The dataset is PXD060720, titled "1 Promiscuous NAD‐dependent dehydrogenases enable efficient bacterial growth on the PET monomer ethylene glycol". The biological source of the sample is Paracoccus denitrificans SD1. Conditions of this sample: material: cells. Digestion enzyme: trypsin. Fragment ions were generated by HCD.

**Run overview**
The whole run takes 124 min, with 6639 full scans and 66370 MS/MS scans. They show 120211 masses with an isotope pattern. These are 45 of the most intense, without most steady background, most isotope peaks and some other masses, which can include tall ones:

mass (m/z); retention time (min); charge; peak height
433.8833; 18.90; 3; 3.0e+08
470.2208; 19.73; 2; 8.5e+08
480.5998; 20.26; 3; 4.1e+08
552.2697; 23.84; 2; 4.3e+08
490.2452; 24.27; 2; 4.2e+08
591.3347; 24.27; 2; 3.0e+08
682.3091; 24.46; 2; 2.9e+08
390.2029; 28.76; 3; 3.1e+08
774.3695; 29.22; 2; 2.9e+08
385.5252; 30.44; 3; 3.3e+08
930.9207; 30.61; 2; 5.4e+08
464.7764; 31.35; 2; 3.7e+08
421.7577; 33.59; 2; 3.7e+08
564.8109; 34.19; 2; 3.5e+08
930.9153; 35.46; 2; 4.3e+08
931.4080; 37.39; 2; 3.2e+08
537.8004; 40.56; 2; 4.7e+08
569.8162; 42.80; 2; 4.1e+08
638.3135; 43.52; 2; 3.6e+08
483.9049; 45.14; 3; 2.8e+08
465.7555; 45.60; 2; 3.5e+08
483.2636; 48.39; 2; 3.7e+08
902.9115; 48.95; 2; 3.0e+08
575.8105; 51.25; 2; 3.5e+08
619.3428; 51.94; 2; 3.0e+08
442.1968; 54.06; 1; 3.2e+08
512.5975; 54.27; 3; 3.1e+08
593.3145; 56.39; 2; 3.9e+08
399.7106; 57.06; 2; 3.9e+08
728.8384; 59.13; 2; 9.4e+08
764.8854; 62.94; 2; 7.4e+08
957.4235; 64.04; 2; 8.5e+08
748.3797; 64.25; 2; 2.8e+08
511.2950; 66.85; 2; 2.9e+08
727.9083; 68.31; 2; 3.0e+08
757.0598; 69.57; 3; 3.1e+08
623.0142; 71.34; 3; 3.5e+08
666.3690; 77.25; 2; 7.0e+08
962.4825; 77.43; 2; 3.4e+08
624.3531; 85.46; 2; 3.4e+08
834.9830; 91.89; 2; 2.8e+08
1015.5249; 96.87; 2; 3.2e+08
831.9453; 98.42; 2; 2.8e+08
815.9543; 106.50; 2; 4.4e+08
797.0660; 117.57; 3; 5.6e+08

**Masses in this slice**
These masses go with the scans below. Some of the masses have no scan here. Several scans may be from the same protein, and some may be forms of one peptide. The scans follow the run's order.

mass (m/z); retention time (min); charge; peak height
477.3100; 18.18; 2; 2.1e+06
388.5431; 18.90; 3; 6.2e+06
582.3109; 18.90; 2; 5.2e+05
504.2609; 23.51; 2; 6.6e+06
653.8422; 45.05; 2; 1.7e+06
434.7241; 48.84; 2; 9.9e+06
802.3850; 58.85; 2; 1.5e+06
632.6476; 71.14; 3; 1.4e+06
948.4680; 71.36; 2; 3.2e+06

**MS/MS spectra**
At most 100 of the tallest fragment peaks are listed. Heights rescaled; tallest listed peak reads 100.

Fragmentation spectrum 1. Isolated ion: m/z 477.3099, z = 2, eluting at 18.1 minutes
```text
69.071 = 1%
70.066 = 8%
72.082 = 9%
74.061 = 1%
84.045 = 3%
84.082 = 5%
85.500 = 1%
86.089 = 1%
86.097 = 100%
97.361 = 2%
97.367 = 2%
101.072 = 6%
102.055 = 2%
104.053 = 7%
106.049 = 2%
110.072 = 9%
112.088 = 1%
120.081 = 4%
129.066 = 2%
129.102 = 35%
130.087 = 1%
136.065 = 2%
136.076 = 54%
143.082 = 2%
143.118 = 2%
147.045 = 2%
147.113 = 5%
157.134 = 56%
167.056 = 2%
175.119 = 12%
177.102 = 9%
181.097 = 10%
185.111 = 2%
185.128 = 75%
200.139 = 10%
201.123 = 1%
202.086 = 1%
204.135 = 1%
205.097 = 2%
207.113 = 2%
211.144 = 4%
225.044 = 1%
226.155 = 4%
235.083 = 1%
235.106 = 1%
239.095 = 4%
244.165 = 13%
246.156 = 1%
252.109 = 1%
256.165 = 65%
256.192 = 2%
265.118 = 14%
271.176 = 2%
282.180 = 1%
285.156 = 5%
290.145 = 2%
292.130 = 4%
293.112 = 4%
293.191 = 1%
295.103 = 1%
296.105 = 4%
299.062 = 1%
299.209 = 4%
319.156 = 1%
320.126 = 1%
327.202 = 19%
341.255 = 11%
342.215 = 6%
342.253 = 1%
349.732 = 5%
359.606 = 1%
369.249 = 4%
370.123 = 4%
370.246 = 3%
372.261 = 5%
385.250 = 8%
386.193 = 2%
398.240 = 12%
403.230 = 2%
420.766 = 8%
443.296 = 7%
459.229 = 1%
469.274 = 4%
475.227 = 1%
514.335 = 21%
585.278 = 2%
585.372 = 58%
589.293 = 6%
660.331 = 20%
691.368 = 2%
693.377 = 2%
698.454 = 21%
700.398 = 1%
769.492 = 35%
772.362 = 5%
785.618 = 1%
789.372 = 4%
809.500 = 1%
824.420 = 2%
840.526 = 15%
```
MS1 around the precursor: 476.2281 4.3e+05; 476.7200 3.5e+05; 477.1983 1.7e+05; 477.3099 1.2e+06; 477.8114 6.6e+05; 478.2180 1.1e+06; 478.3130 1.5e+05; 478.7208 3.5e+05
Candidate sequences:
#1 IAAIAAAKPK, 0.99
Identified fragments: y1 at 147.113 | y2 at 244.165 | y3 at 372.261 | y4 at 443.296 | y5 at 514.335 | y6 at 585.372 | y6 2+ at 293.191 | y7 at 698.454 | y7 2+ at 349.732 | y8 at 769.492 | y8 2+ at 385.250 | y9 at 840.526 | y9 2+ at 420.766 | b2 at 185.128 | b3 at 256.165 | b4 at 369.249 | y1-H2O at 129.102 | y1-NH3 at 130.087 | y2-H2O at 226.155 | a2 at 157.134 | a4 at 341.255 | int AA at 143.082 | int AK at 200.139 | int AAK at 271.176 | int AAIA at 327.202 | int AAAK at 342.215 | imm(P) at 70.066 | imm(K-NH3) at 84.082 | imm(L/I) at 86.097

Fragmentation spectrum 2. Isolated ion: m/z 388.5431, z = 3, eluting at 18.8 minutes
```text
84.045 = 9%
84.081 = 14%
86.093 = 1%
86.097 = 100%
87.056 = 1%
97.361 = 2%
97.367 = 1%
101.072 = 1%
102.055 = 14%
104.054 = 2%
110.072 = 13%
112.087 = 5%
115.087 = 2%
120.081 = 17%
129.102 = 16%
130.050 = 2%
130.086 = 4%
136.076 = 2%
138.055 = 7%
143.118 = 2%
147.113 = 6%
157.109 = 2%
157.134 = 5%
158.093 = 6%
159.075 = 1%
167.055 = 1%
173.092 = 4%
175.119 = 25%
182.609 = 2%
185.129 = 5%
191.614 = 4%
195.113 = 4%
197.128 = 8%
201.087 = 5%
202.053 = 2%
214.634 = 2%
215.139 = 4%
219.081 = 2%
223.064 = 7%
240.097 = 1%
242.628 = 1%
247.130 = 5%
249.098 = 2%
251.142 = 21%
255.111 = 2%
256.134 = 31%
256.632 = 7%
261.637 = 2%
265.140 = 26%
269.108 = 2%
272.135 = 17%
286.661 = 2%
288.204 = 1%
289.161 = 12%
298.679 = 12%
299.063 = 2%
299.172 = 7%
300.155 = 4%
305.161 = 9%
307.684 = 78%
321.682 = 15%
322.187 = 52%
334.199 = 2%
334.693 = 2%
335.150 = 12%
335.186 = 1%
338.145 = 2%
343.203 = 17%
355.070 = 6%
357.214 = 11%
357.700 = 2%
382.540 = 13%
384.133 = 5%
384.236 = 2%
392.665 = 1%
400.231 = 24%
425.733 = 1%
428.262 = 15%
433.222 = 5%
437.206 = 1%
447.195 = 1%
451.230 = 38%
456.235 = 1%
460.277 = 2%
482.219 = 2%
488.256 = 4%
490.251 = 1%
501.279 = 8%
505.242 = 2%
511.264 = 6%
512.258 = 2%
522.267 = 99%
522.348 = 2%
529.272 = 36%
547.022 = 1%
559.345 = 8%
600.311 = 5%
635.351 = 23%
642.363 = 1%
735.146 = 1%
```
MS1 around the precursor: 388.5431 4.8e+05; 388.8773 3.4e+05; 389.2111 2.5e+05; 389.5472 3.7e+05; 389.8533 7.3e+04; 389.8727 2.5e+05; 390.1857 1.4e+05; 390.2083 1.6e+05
Candidate sequences:
#1 RDKEIAEFR, 0.99
Identified fragments: y1 at 175.119 | y2 at 322.187 | y3 at 451.230 | y4 at 522.267 | y4 2+ at 261.637 | y5 at 635.351 | b2 at 272.135 | b3 at 400.231 | b4 at 529.272 | b4 2+ at 265.140 | b5 at 642.363 | b5 2+ at 321.682 | y1-H2O at 157.109 | y1-NH3 at 158.093 | y2-NH3 at 305.161 | y3-H2O at 433.222 | y4-NH3 at 505.242 | b2-NH3 at 255.111 | b3-H2O 2+ at 191.614 | b4-H2O at 511.264 | b4-H2O 2+ at 256.134 | a4 at 501.279 | p-H2O 3+ at 382.540 | int IA-CO at 157.134 | int AE-CO at 173.092 | int IA at 185.129 | int AE at 201.087 | imm(E-H2O) at 84.045 | imm(K-NH3) at 84.081 | imm(L/I) at 86.097 | imm(E) at 102.055 | imm(R-NH3) at 112.087 | imm(F) at 120.081

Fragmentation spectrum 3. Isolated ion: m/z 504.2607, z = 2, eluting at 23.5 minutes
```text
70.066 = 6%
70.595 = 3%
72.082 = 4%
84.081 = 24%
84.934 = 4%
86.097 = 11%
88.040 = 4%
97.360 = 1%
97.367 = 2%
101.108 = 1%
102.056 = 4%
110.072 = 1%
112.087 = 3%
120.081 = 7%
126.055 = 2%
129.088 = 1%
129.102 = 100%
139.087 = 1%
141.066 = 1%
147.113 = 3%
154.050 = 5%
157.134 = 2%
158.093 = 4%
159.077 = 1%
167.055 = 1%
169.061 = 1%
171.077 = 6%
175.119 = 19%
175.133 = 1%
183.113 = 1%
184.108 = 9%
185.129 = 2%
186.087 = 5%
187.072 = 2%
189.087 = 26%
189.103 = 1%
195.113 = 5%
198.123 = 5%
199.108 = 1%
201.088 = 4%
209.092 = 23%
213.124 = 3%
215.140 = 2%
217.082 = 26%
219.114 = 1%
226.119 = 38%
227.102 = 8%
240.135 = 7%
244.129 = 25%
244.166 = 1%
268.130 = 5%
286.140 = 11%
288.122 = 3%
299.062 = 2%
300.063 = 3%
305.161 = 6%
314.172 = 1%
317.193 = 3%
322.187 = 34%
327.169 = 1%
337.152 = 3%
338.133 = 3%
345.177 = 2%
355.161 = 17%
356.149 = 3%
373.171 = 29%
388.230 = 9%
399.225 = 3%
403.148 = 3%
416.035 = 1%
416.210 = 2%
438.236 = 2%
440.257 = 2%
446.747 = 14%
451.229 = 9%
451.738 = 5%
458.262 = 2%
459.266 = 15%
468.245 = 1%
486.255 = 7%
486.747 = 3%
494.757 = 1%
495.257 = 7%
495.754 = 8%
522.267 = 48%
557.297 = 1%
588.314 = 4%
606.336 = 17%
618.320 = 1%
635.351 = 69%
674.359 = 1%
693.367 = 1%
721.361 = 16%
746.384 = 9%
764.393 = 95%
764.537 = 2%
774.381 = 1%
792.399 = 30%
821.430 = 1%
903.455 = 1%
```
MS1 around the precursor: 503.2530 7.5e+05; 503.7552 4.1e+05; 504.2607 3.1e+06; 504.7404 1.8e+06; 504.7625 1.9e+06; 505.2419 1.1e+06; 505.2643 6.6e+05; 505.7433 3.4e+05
Compared with scan 2, the neutral mass is about 156.10 Da lighter. The peaks in common include that scan's y1, y2, y3, y4 and y5. Shifted by that mass: scan 2's b3 to 244.129 (b2 here), b4 to 373.171 (b3 here), b5 to 486.255 (b4 here).
Candidate sequences:
#1 DKEIAEFR, 0.99
Identified fragments: y1 at 175.119 | y2 at 322.187 | y3 at 451.229 | y4 at 522.267 | y5 at 635.351 | y6 at 764.393 | y7 2+ at 446.747 | b2 at 244.129 | b3 at 373.171 | b4 at 486.255 | b5 at 557.297 | y1-NH3 at 158.093 | y2-NH3 at 305.161 | y5-NH3 at 618.320 | y6-H2O at 746.384 | y7-NH3 2+ at 438.236 | b2-H2O at 226.119 | b2-NH3 at 227.102 | b3-H2O at 355.161 | b3-NH3 at 356.149 | b4-H2O at 468.245 | a1 at 88.040 | a3 at 345.177 | a4 at 458.262 | p-H2O 2+ at 495.257 | int IA-CO at 157.134 | int IA at 185.129 | int AE at 201.088 | int EIA at 314.172 | imm(K-NH3) at 84.081 | imm(L/I) at 86.097 | imm(K) at 101.108 | imm(E) at 102.056 | imm(R-NH3) at 112.087 | imm(F) at 120.081 | p-H2O 2+ iso1 at 495.754
Looks chimeric with: SEADFAAAAR [z=2] - b2 at 217.082 | b3 at 288.122 | y3 at 317.193 | y4 at 388.230 | b4 at 403.148 | y5 at 459.266 | y6 at 606.336 | y7 at 721.361 | y8 at 792.399

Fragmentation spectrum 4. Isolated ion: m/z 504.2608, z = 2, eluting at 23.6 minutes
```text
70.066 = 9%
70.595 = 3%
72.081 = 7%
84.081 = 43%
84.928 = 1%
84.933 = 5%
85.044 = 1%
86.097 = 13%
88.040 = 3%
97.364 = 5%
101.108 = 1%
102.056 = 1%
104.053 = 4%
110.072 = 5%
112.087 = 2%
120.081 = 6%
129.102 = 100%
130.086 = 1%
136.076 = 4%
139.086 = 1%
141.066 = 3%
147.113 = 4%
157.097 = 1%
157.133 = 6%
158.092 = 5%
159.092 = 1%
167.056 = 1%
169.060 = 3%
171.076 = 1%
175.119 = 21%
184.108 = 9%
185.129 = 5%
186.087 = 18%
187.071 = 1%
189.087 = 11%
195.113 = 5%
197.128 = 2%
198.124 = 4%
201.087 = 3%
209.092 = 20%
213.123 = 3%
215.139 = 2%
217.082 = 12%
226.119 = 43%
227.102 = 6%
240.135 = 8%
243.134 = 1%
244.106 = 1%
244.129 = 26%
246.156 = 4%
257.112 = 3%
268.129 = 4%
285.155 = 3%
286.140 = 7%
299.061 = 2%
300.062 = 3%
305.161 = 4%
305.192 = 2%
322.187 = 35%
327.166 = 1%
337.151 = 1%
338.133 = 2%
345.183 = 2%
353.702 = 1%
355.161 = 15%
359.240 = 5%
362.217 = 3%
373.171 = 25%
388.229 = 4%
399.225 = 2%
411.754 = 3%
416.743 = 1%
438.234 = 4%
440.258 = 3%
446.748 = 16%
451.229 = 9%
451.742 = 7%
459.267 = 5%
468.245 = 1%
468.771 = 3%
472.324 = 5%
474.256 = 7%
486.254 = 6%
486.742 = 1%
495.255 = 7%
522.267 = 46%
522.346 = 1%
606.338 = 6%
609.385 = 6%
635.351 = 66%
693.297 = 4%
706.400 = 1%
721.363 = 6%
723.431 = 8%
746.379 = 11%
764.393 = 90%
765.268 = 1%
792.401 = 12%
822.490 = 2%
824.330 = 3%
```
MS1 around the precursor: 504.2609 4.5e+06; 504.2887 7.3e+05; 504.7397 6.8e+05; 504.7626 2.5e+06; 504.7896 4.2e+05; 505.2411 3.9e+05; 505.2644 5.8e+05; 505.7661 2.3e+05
Same precursor as scan 3 and at about the same time. The peaks in common include scan 3's b4, y1, y2, y3, y4, y5, y6 and y7 2+.
Candidate sequences:
#1 DKEIAEFR, 0.99
Identified fragments: y1 at 175.119 | y2 at 322.187 | y3 at 451.229 | y4 at 522.267 | y5 at 635.351 | y6 at 764.393 | y7 2+ at 446.748 | b2 at 244.129 | b3 at 373.171 | b4 at 486.254 | y1-NH3 at 158.092 | y2-NH3 at 305.161 | y6-H2O at 746.379 | y7-NH3 2+ at 438.234 | b2-H2O at 226.119 | b2-NH3 at 227.102 | b3-H2O at 355.161 | b4-H2O at 468.245 | a1 at 88.040 | p-H2O 2+ at 495.255 | int IA-CO at 157.133 | int IA at 185.129 | int AE at 201.087 | int EI-CO at 215.139 | int EI at 243.134 | imm(K-NH3) at 84.081 | imm(L/I) at 86.097 | imm(K) at 101.108 | imm(E) at 102.056 | imm(R-NH3) at 112.087 | imm(F) at 120.081
Looks chimeric with: SEADFAAAAR [z=2] - b2 at 217.082 | y2 at 246.156 | y4 at 388.229 | y5 at 459.267 | y6 at 606.338 | y7 at 721.363 | y8 at 792.401

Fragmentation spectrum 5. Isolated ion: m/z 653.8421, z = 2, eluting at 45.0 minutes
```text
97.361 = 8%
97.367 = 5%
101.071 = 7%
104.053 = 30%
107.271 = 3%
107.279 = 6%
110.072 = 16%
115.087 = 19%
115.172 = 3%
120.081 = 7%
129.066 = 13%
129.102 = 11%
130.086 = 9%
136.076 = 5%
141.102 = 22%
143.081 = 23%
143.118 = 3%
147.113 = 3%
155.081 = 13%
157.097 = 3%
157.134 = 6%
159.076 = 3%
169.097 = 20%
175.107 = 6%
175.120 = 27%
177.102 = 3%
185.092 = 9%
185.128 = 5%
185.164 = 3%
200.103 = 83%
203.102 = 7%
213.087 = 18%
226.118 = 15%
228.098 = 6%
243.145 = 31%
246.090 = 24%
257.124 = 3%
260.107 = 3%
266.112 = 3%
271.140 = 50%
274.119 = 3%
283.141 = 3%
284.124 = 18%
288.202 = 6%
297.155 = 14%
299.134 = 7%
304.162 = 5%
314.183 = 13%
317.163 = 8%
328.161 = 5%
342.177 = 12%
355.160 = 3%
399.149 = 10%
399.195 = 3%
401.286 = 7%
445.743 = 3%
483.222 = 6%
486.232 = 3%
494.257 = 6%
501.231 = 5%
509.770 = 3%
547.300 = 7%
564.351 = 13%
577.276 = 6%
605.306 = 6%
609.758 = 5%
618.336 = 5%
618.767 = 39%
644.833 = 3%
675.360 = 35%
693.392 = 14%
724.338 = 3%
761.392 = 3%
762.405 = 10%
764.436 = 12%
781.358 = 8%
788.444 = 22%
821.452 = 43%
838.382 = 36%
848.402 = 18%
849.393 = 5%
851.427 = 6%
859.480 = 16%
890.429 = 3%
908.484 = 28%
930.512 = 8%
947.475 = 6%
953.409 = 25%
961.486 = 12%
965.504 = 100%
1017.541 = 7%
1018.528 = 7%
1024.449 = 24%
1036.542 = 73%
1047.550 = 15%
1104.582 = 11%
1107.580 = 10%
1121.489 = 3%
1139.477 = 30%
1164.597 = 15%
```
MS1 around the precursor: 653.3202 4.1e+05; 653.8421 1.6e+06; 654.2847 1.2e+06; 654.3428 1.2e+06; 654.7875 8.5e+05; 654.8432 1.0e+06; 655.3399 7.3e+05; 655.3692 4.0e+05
Candidate sequences:
#1 AAGAAGSGAEYLLR, 0.99
Identified fragments: y1 at 175.120 | y2 at 288.202 | y3 at 401.286 | y4 at 564.351 | y5 at 693.392 | y6 at 764.436 | y7 at 821.452 | y8 at 908.484 | y9 at 965.504 | y10 at 1036.542 | y11 at 1107.580 | y12 at 1164.597 | b2 at 143.081 | b3 at 200.103 | b4 at 271.140 | b5 at 342.177 | b6 at 399.195 | b7 at 486.232 | y8-H2O 2+ at 445.743 | y10-H2O at 1018.528 | y10-H2O 2+ at 509.770 | a2 at 115.087 | a4 at 243.145 | a5 at 314.183 | p-H2O 2+ at 644.833 | int AG-CO at 101.071 | int AG at 129.066 | int GAAG at 257.124 | imm(Y) at 136.076
Looks chimeric with: APDADGGFSWER [z=2] - b2 at 169.097 | b3 at 284.124 | y2 at 304.162 | b4 at 355.160 | y4 at 577.276 | y5 at 724.338 | y6 at 781.358 | y7 at 838.382 | y8 at 953.409 | y9 at 1024.449 | y10 at 1139.477

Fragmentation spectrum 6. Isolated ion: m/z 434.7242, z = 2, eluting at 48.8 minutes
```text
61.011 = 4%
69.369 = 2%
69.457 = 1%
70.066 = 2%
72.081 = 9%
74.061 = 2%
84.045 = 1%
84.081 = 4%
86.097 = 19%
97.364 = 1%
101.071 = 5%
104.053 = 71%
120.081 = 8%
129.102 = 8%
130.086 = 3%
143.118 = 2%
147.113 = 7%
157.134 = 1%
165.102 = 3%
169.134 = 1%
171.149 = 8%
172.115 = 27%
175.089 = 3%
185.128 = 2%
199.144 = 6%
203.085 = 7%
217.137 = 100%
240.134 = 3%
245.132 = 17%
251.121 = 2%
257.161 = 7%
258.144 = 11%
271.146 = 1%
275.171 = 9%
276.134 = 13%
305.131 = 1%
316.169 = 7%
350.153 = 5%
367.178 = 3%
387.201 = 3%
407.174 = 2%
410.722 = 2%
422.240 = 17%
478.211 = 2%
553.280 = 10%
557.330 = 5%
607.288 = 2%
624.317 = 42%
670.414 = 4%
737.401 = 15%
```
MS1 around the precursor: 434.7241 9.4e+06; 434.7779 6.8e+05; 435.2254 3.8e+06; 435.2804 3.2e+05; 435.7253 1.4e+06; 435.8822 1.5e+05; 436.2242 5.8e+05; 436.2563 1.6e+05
Candidate sequences:
#1 MLAMFQK, 0.99
Identified fragments: y1 at 147.113 | y2 at 275.171 | y3 at 422.240 | y4 at 553.280 | y5 at 624.317 | y6 at 737.401 | b2 at 245.132 | b3 at 316.169 | y1-H2O at 129.102 | y1-NH3 at 130.086 | y2-H2O at 257.161 | y2-NH3 at 258.144 | y5-NH3 at 607.288 | a2 at 217.137 | int LA-CO at 157.134 | int AM-CO at 175.089 | int LA at 185.128 | int AM at 203.085 | int FQ at 276.134 | int AMF at 350.153 | int MFQ at 407.174 | int AMFQ at 478.211 | imm(Q-NH3) at 84.045 | imm(K-NH3) at 84.081 | imm(L/I) at 86.097 | imm(Q) at 101.071 | imm(M) at 104.053 | imm(F) at 120.081

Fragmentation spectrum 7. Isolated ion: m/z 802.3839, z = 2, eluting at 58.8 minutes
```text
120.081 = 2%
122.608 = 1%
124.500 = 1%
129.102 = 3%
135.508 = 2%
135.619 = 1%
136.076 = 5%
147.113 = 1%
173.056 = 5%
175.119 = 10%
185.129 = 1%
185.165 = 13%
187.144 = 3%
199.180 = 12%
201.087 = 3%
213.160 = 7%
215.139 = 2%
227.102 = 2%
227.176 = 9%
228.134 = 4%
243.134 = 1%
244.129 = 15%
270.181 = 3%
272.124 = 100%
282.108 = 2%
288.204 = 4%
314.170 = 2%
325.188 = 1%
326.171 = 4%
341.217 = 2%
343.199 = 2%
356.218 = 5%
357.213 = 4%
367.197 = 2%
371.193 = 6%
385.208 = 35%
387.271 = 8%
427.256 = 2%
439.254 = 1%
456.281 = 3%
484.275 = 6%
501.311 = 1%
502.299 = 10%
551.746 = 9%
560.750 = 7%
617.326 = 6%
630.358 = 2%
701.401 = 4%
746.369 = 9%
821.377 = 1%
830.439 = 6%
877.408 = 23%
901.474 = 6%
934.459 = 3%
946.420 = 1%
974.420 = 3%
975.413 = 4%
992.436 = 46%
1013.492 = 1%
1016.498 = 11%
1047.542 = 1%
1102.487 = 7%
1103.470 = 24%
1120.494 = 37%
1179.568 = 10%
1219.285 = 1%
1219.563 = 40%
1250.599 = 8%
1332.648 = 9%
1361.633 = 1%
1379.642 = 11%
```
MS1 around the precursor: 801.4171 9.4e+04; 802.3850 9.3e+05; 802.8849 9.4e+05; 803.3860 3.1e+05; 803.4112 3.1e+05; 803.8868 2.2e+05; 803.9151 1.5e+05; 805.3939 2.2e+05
Candidate sequences:
#1 DGVIVQN[Deamidated]MEDDVIR, 0.99
Identified fragments: y1 at 175.119 | y2 at 288.204 | y3 at 387.271 | y4 at 502.299 | y5 at 617.326 | y6 at 746.369 | y7 at 877.408 | y8 at 992.436 | y9 at 1120.494 | y9 2+ at 560.750 | y10 at 1219.563 | y11 at 1332.648 | b2 at 173.056 | b3 at 272.124 | b4 at 385.208 | b5 at 484.275 | y8-H2O at 974.420 | y8-NH3 at 975.413 | y9-NH3 at 1103.470 | y9-H2O 2+ at 551.746 | b4-H2O at 367.197 | a3 at 244.129 | a4 at 357.213 | a5 at 456.281 | int VI-CO at 185.165 | int VI at 213.160 | int VQ at 228.134 | int GVI at 270.181 | int IVQ at 341.217

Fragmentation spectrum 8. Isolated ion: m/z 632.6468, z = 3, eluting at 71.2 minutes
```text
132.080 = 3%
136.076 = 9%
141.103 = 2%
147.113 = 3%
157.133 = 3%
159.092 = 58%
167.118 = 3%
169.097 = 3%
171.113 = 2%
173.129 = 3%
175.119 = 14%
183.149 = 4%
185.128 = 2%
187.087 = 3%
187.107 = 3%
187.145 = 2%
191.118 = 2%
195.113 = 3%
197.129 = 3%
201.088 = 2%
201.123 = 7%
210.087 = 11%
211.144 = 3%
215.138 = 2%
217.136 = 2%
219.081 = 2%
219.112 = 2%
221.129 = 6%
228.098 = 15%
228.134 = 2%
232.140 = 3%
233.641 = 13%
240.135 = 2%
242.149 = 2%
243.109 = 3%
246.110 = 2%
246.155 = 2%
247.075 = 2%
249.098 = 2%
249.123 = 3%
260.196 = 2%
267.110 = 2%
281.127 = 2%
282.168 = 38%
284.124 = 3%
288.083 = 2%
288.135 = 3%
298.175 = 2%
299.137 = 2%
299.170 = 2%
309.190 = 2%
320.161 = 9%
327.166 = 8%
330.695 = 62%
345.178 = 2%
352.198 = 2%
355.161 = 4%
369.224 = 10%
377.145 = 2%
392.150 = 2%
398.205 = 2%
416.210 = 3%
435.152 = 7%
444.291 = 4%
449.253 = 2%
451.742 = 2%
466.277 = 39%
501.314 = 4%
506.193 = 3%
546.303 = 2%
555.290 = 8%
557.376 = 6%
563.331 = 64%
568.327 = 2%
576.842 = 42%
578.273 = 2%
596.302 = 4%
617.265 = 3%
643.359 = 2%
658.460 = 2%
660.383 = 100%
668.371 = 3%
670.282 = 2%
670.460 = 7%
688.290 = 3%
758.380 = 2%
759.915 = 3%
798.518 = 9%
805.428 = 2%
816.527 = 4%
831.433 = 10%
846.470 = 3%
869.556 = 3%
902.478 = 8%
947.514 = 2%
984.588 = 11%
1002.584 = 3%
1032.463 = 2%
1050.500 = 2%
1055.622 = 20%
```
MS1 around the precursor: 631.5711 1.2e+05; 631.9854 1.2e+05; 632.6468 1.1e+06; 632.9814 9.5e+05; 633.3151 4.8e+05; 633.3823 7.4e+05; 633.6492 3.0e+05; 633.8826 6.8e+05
Candidate sequences:
#1 GSTVAFDGDVTWPPPPPR, 0.99
Identified fragments: y1 at 175.119 | y3 at 369.224 | y4 at 466.277 | y4 2+ at 233.641 | y5 at 563.331 | y5 2+ at 282.168 | y6 at 660.383 | y6 2+ at 330.695 | y7 at 846.470 | y8 at 947.514 | b3 at 246.110 | b4 at 345.178 | b5 at 416.210 | y3-NH3 at 352.198 | y4-NH3 at 449.253 | y5-NH3 at 546.303 | y6-NH3 at 643.359 | b3-H2O at 228.098 | b4-H2O at 327.166 | b5-H2O at 398.205 | b11-H2O at 1032.463 | int PP-CO at 167.118 | int VA at 171.113 | int TV-CO at 173.129 | int AF-CO at 191.118 | int PP at 195.113 | int TV at 201.123 | int AF at 219.112 | int DGD at 288.083 | int TW at 288.135 | int FDGD at 435.152 | imm(W) at 159.092
Looks chimeric with: LPADAQILLVGR [z=2] - b2 at 211.144 | y2 at 232.140 | y4 at 444.291 | y5 at 557.376 | b6 at 596.302 | y6 at 670.460 | y7 at 798.518 | y8 at 869.556 | y9 at 984.588 | y10 at 1055.622

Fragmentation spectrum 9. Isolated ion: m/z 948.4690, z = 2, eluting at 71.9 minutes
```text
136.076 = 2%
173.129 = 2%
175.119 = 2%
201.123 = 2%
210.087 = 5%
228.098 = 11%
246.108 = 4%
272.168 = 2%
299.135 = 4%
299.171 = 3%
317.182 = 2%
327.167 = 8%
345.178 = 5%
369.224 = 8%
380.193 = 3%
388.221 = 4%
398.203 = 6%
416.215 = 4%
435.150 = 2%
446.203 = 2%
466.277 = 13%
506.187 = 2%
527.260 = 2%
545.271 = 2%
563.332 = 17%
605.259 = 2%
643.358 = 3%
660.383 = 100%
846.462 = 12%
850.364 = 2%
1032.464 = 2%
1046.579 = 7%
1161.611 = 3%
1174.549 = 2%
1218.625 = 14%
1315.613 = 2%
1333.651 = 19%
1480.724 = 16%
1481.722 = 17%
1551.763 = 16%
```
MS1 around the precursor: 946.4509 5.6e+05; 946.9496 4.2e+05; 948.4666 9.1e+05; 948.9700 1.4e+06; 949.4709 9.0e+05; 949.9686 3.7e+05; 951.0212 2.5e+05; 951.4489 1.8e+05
The same neutral mass as scan 8, at another charge. Shared peaks include scan 8's b4, b5, y1, y3, y4, y5, y6 and y7.
Candidate sequences:
#1 GSTVAFDGDVTWPPPPPR, 0.99
Identified fragments: y1 at 175.119 | y2 at 272.168 | y3 at 369.224 | y4 at 466.277 | y5 at 563.332 | y6 at 660.383 | y7 at 846.462 | y9 at 1046.579 | y10 at 1161.611 | y11 at 1218.625 | y12 at 1333.651 | y13 at 1480.724 | y14 at 1551.763 | b3 at 246.108 | b4 at 345.178 | b5 at 416.215 | b9 at 850.364 | y6-NH3 at 643.358 | b3-H2O at 228.098 | b4-H2O at 327.167 | b5-H2O at 398.203 | b6-H2O at 545.271 | b11-H2O at 1032.464 | a4 at 317.182 | a5 at 388.221 | int TV-CO at 173.129 | int TV at 201.123 | int FDGD at 435.150 | y13 iso1 at 1481.722

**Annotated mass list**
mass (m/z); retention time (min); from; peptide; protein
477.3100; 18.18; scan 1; IAAIAAAKPK; NAD(P) transhydrogenase subunit alpha (A1B9C0)
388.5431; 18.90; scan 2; RDKEIAEFR; NAD(P) transhydrogenase subunit alpha (A1B9C0)
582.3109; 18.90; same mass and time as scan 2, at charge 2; RDKEIAEFR; NAD(P) transhydrogenase subunit alpha (A1B9C0)
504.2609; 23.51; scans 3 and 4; DKEIAEFR; NAD(P) transhydrogenase subunit alpha (A1B9C0)
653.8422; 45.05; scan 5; AAGAAGSGAEYLLR; glutathione-specific gamma-glutamylcyclotransferase (A1AYP7)
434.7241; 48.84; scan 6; MLAMFQK; NAD(P) transhydrogenase subunit alpha (A1B9C0)
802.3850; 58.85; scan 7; DGVIVQN[Deamidated]MEDDVIR; NAD(P) transhydrogenase subunit alpha (A1B9C0)
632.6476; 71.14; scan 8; GSTVAFDGDVTWPPPPPR; NAD(P) transhydrogenase subunit alpha (A1B9C0)
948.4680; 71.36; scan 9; GSTVAFDGDVTWPPPPPR; NAD(P) transhydrogenase subunit alpha (A1B9C0)

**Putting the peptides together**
- Scans 1, 2, 3, 4, 6, 7, 8 and 9: 6 peptides of NAD(P) transhydrogenase subunit alpha (Pden_4048, A1B9C0). These scans cover residues 348-389, 401-409 and 517-523 of its 524 residues.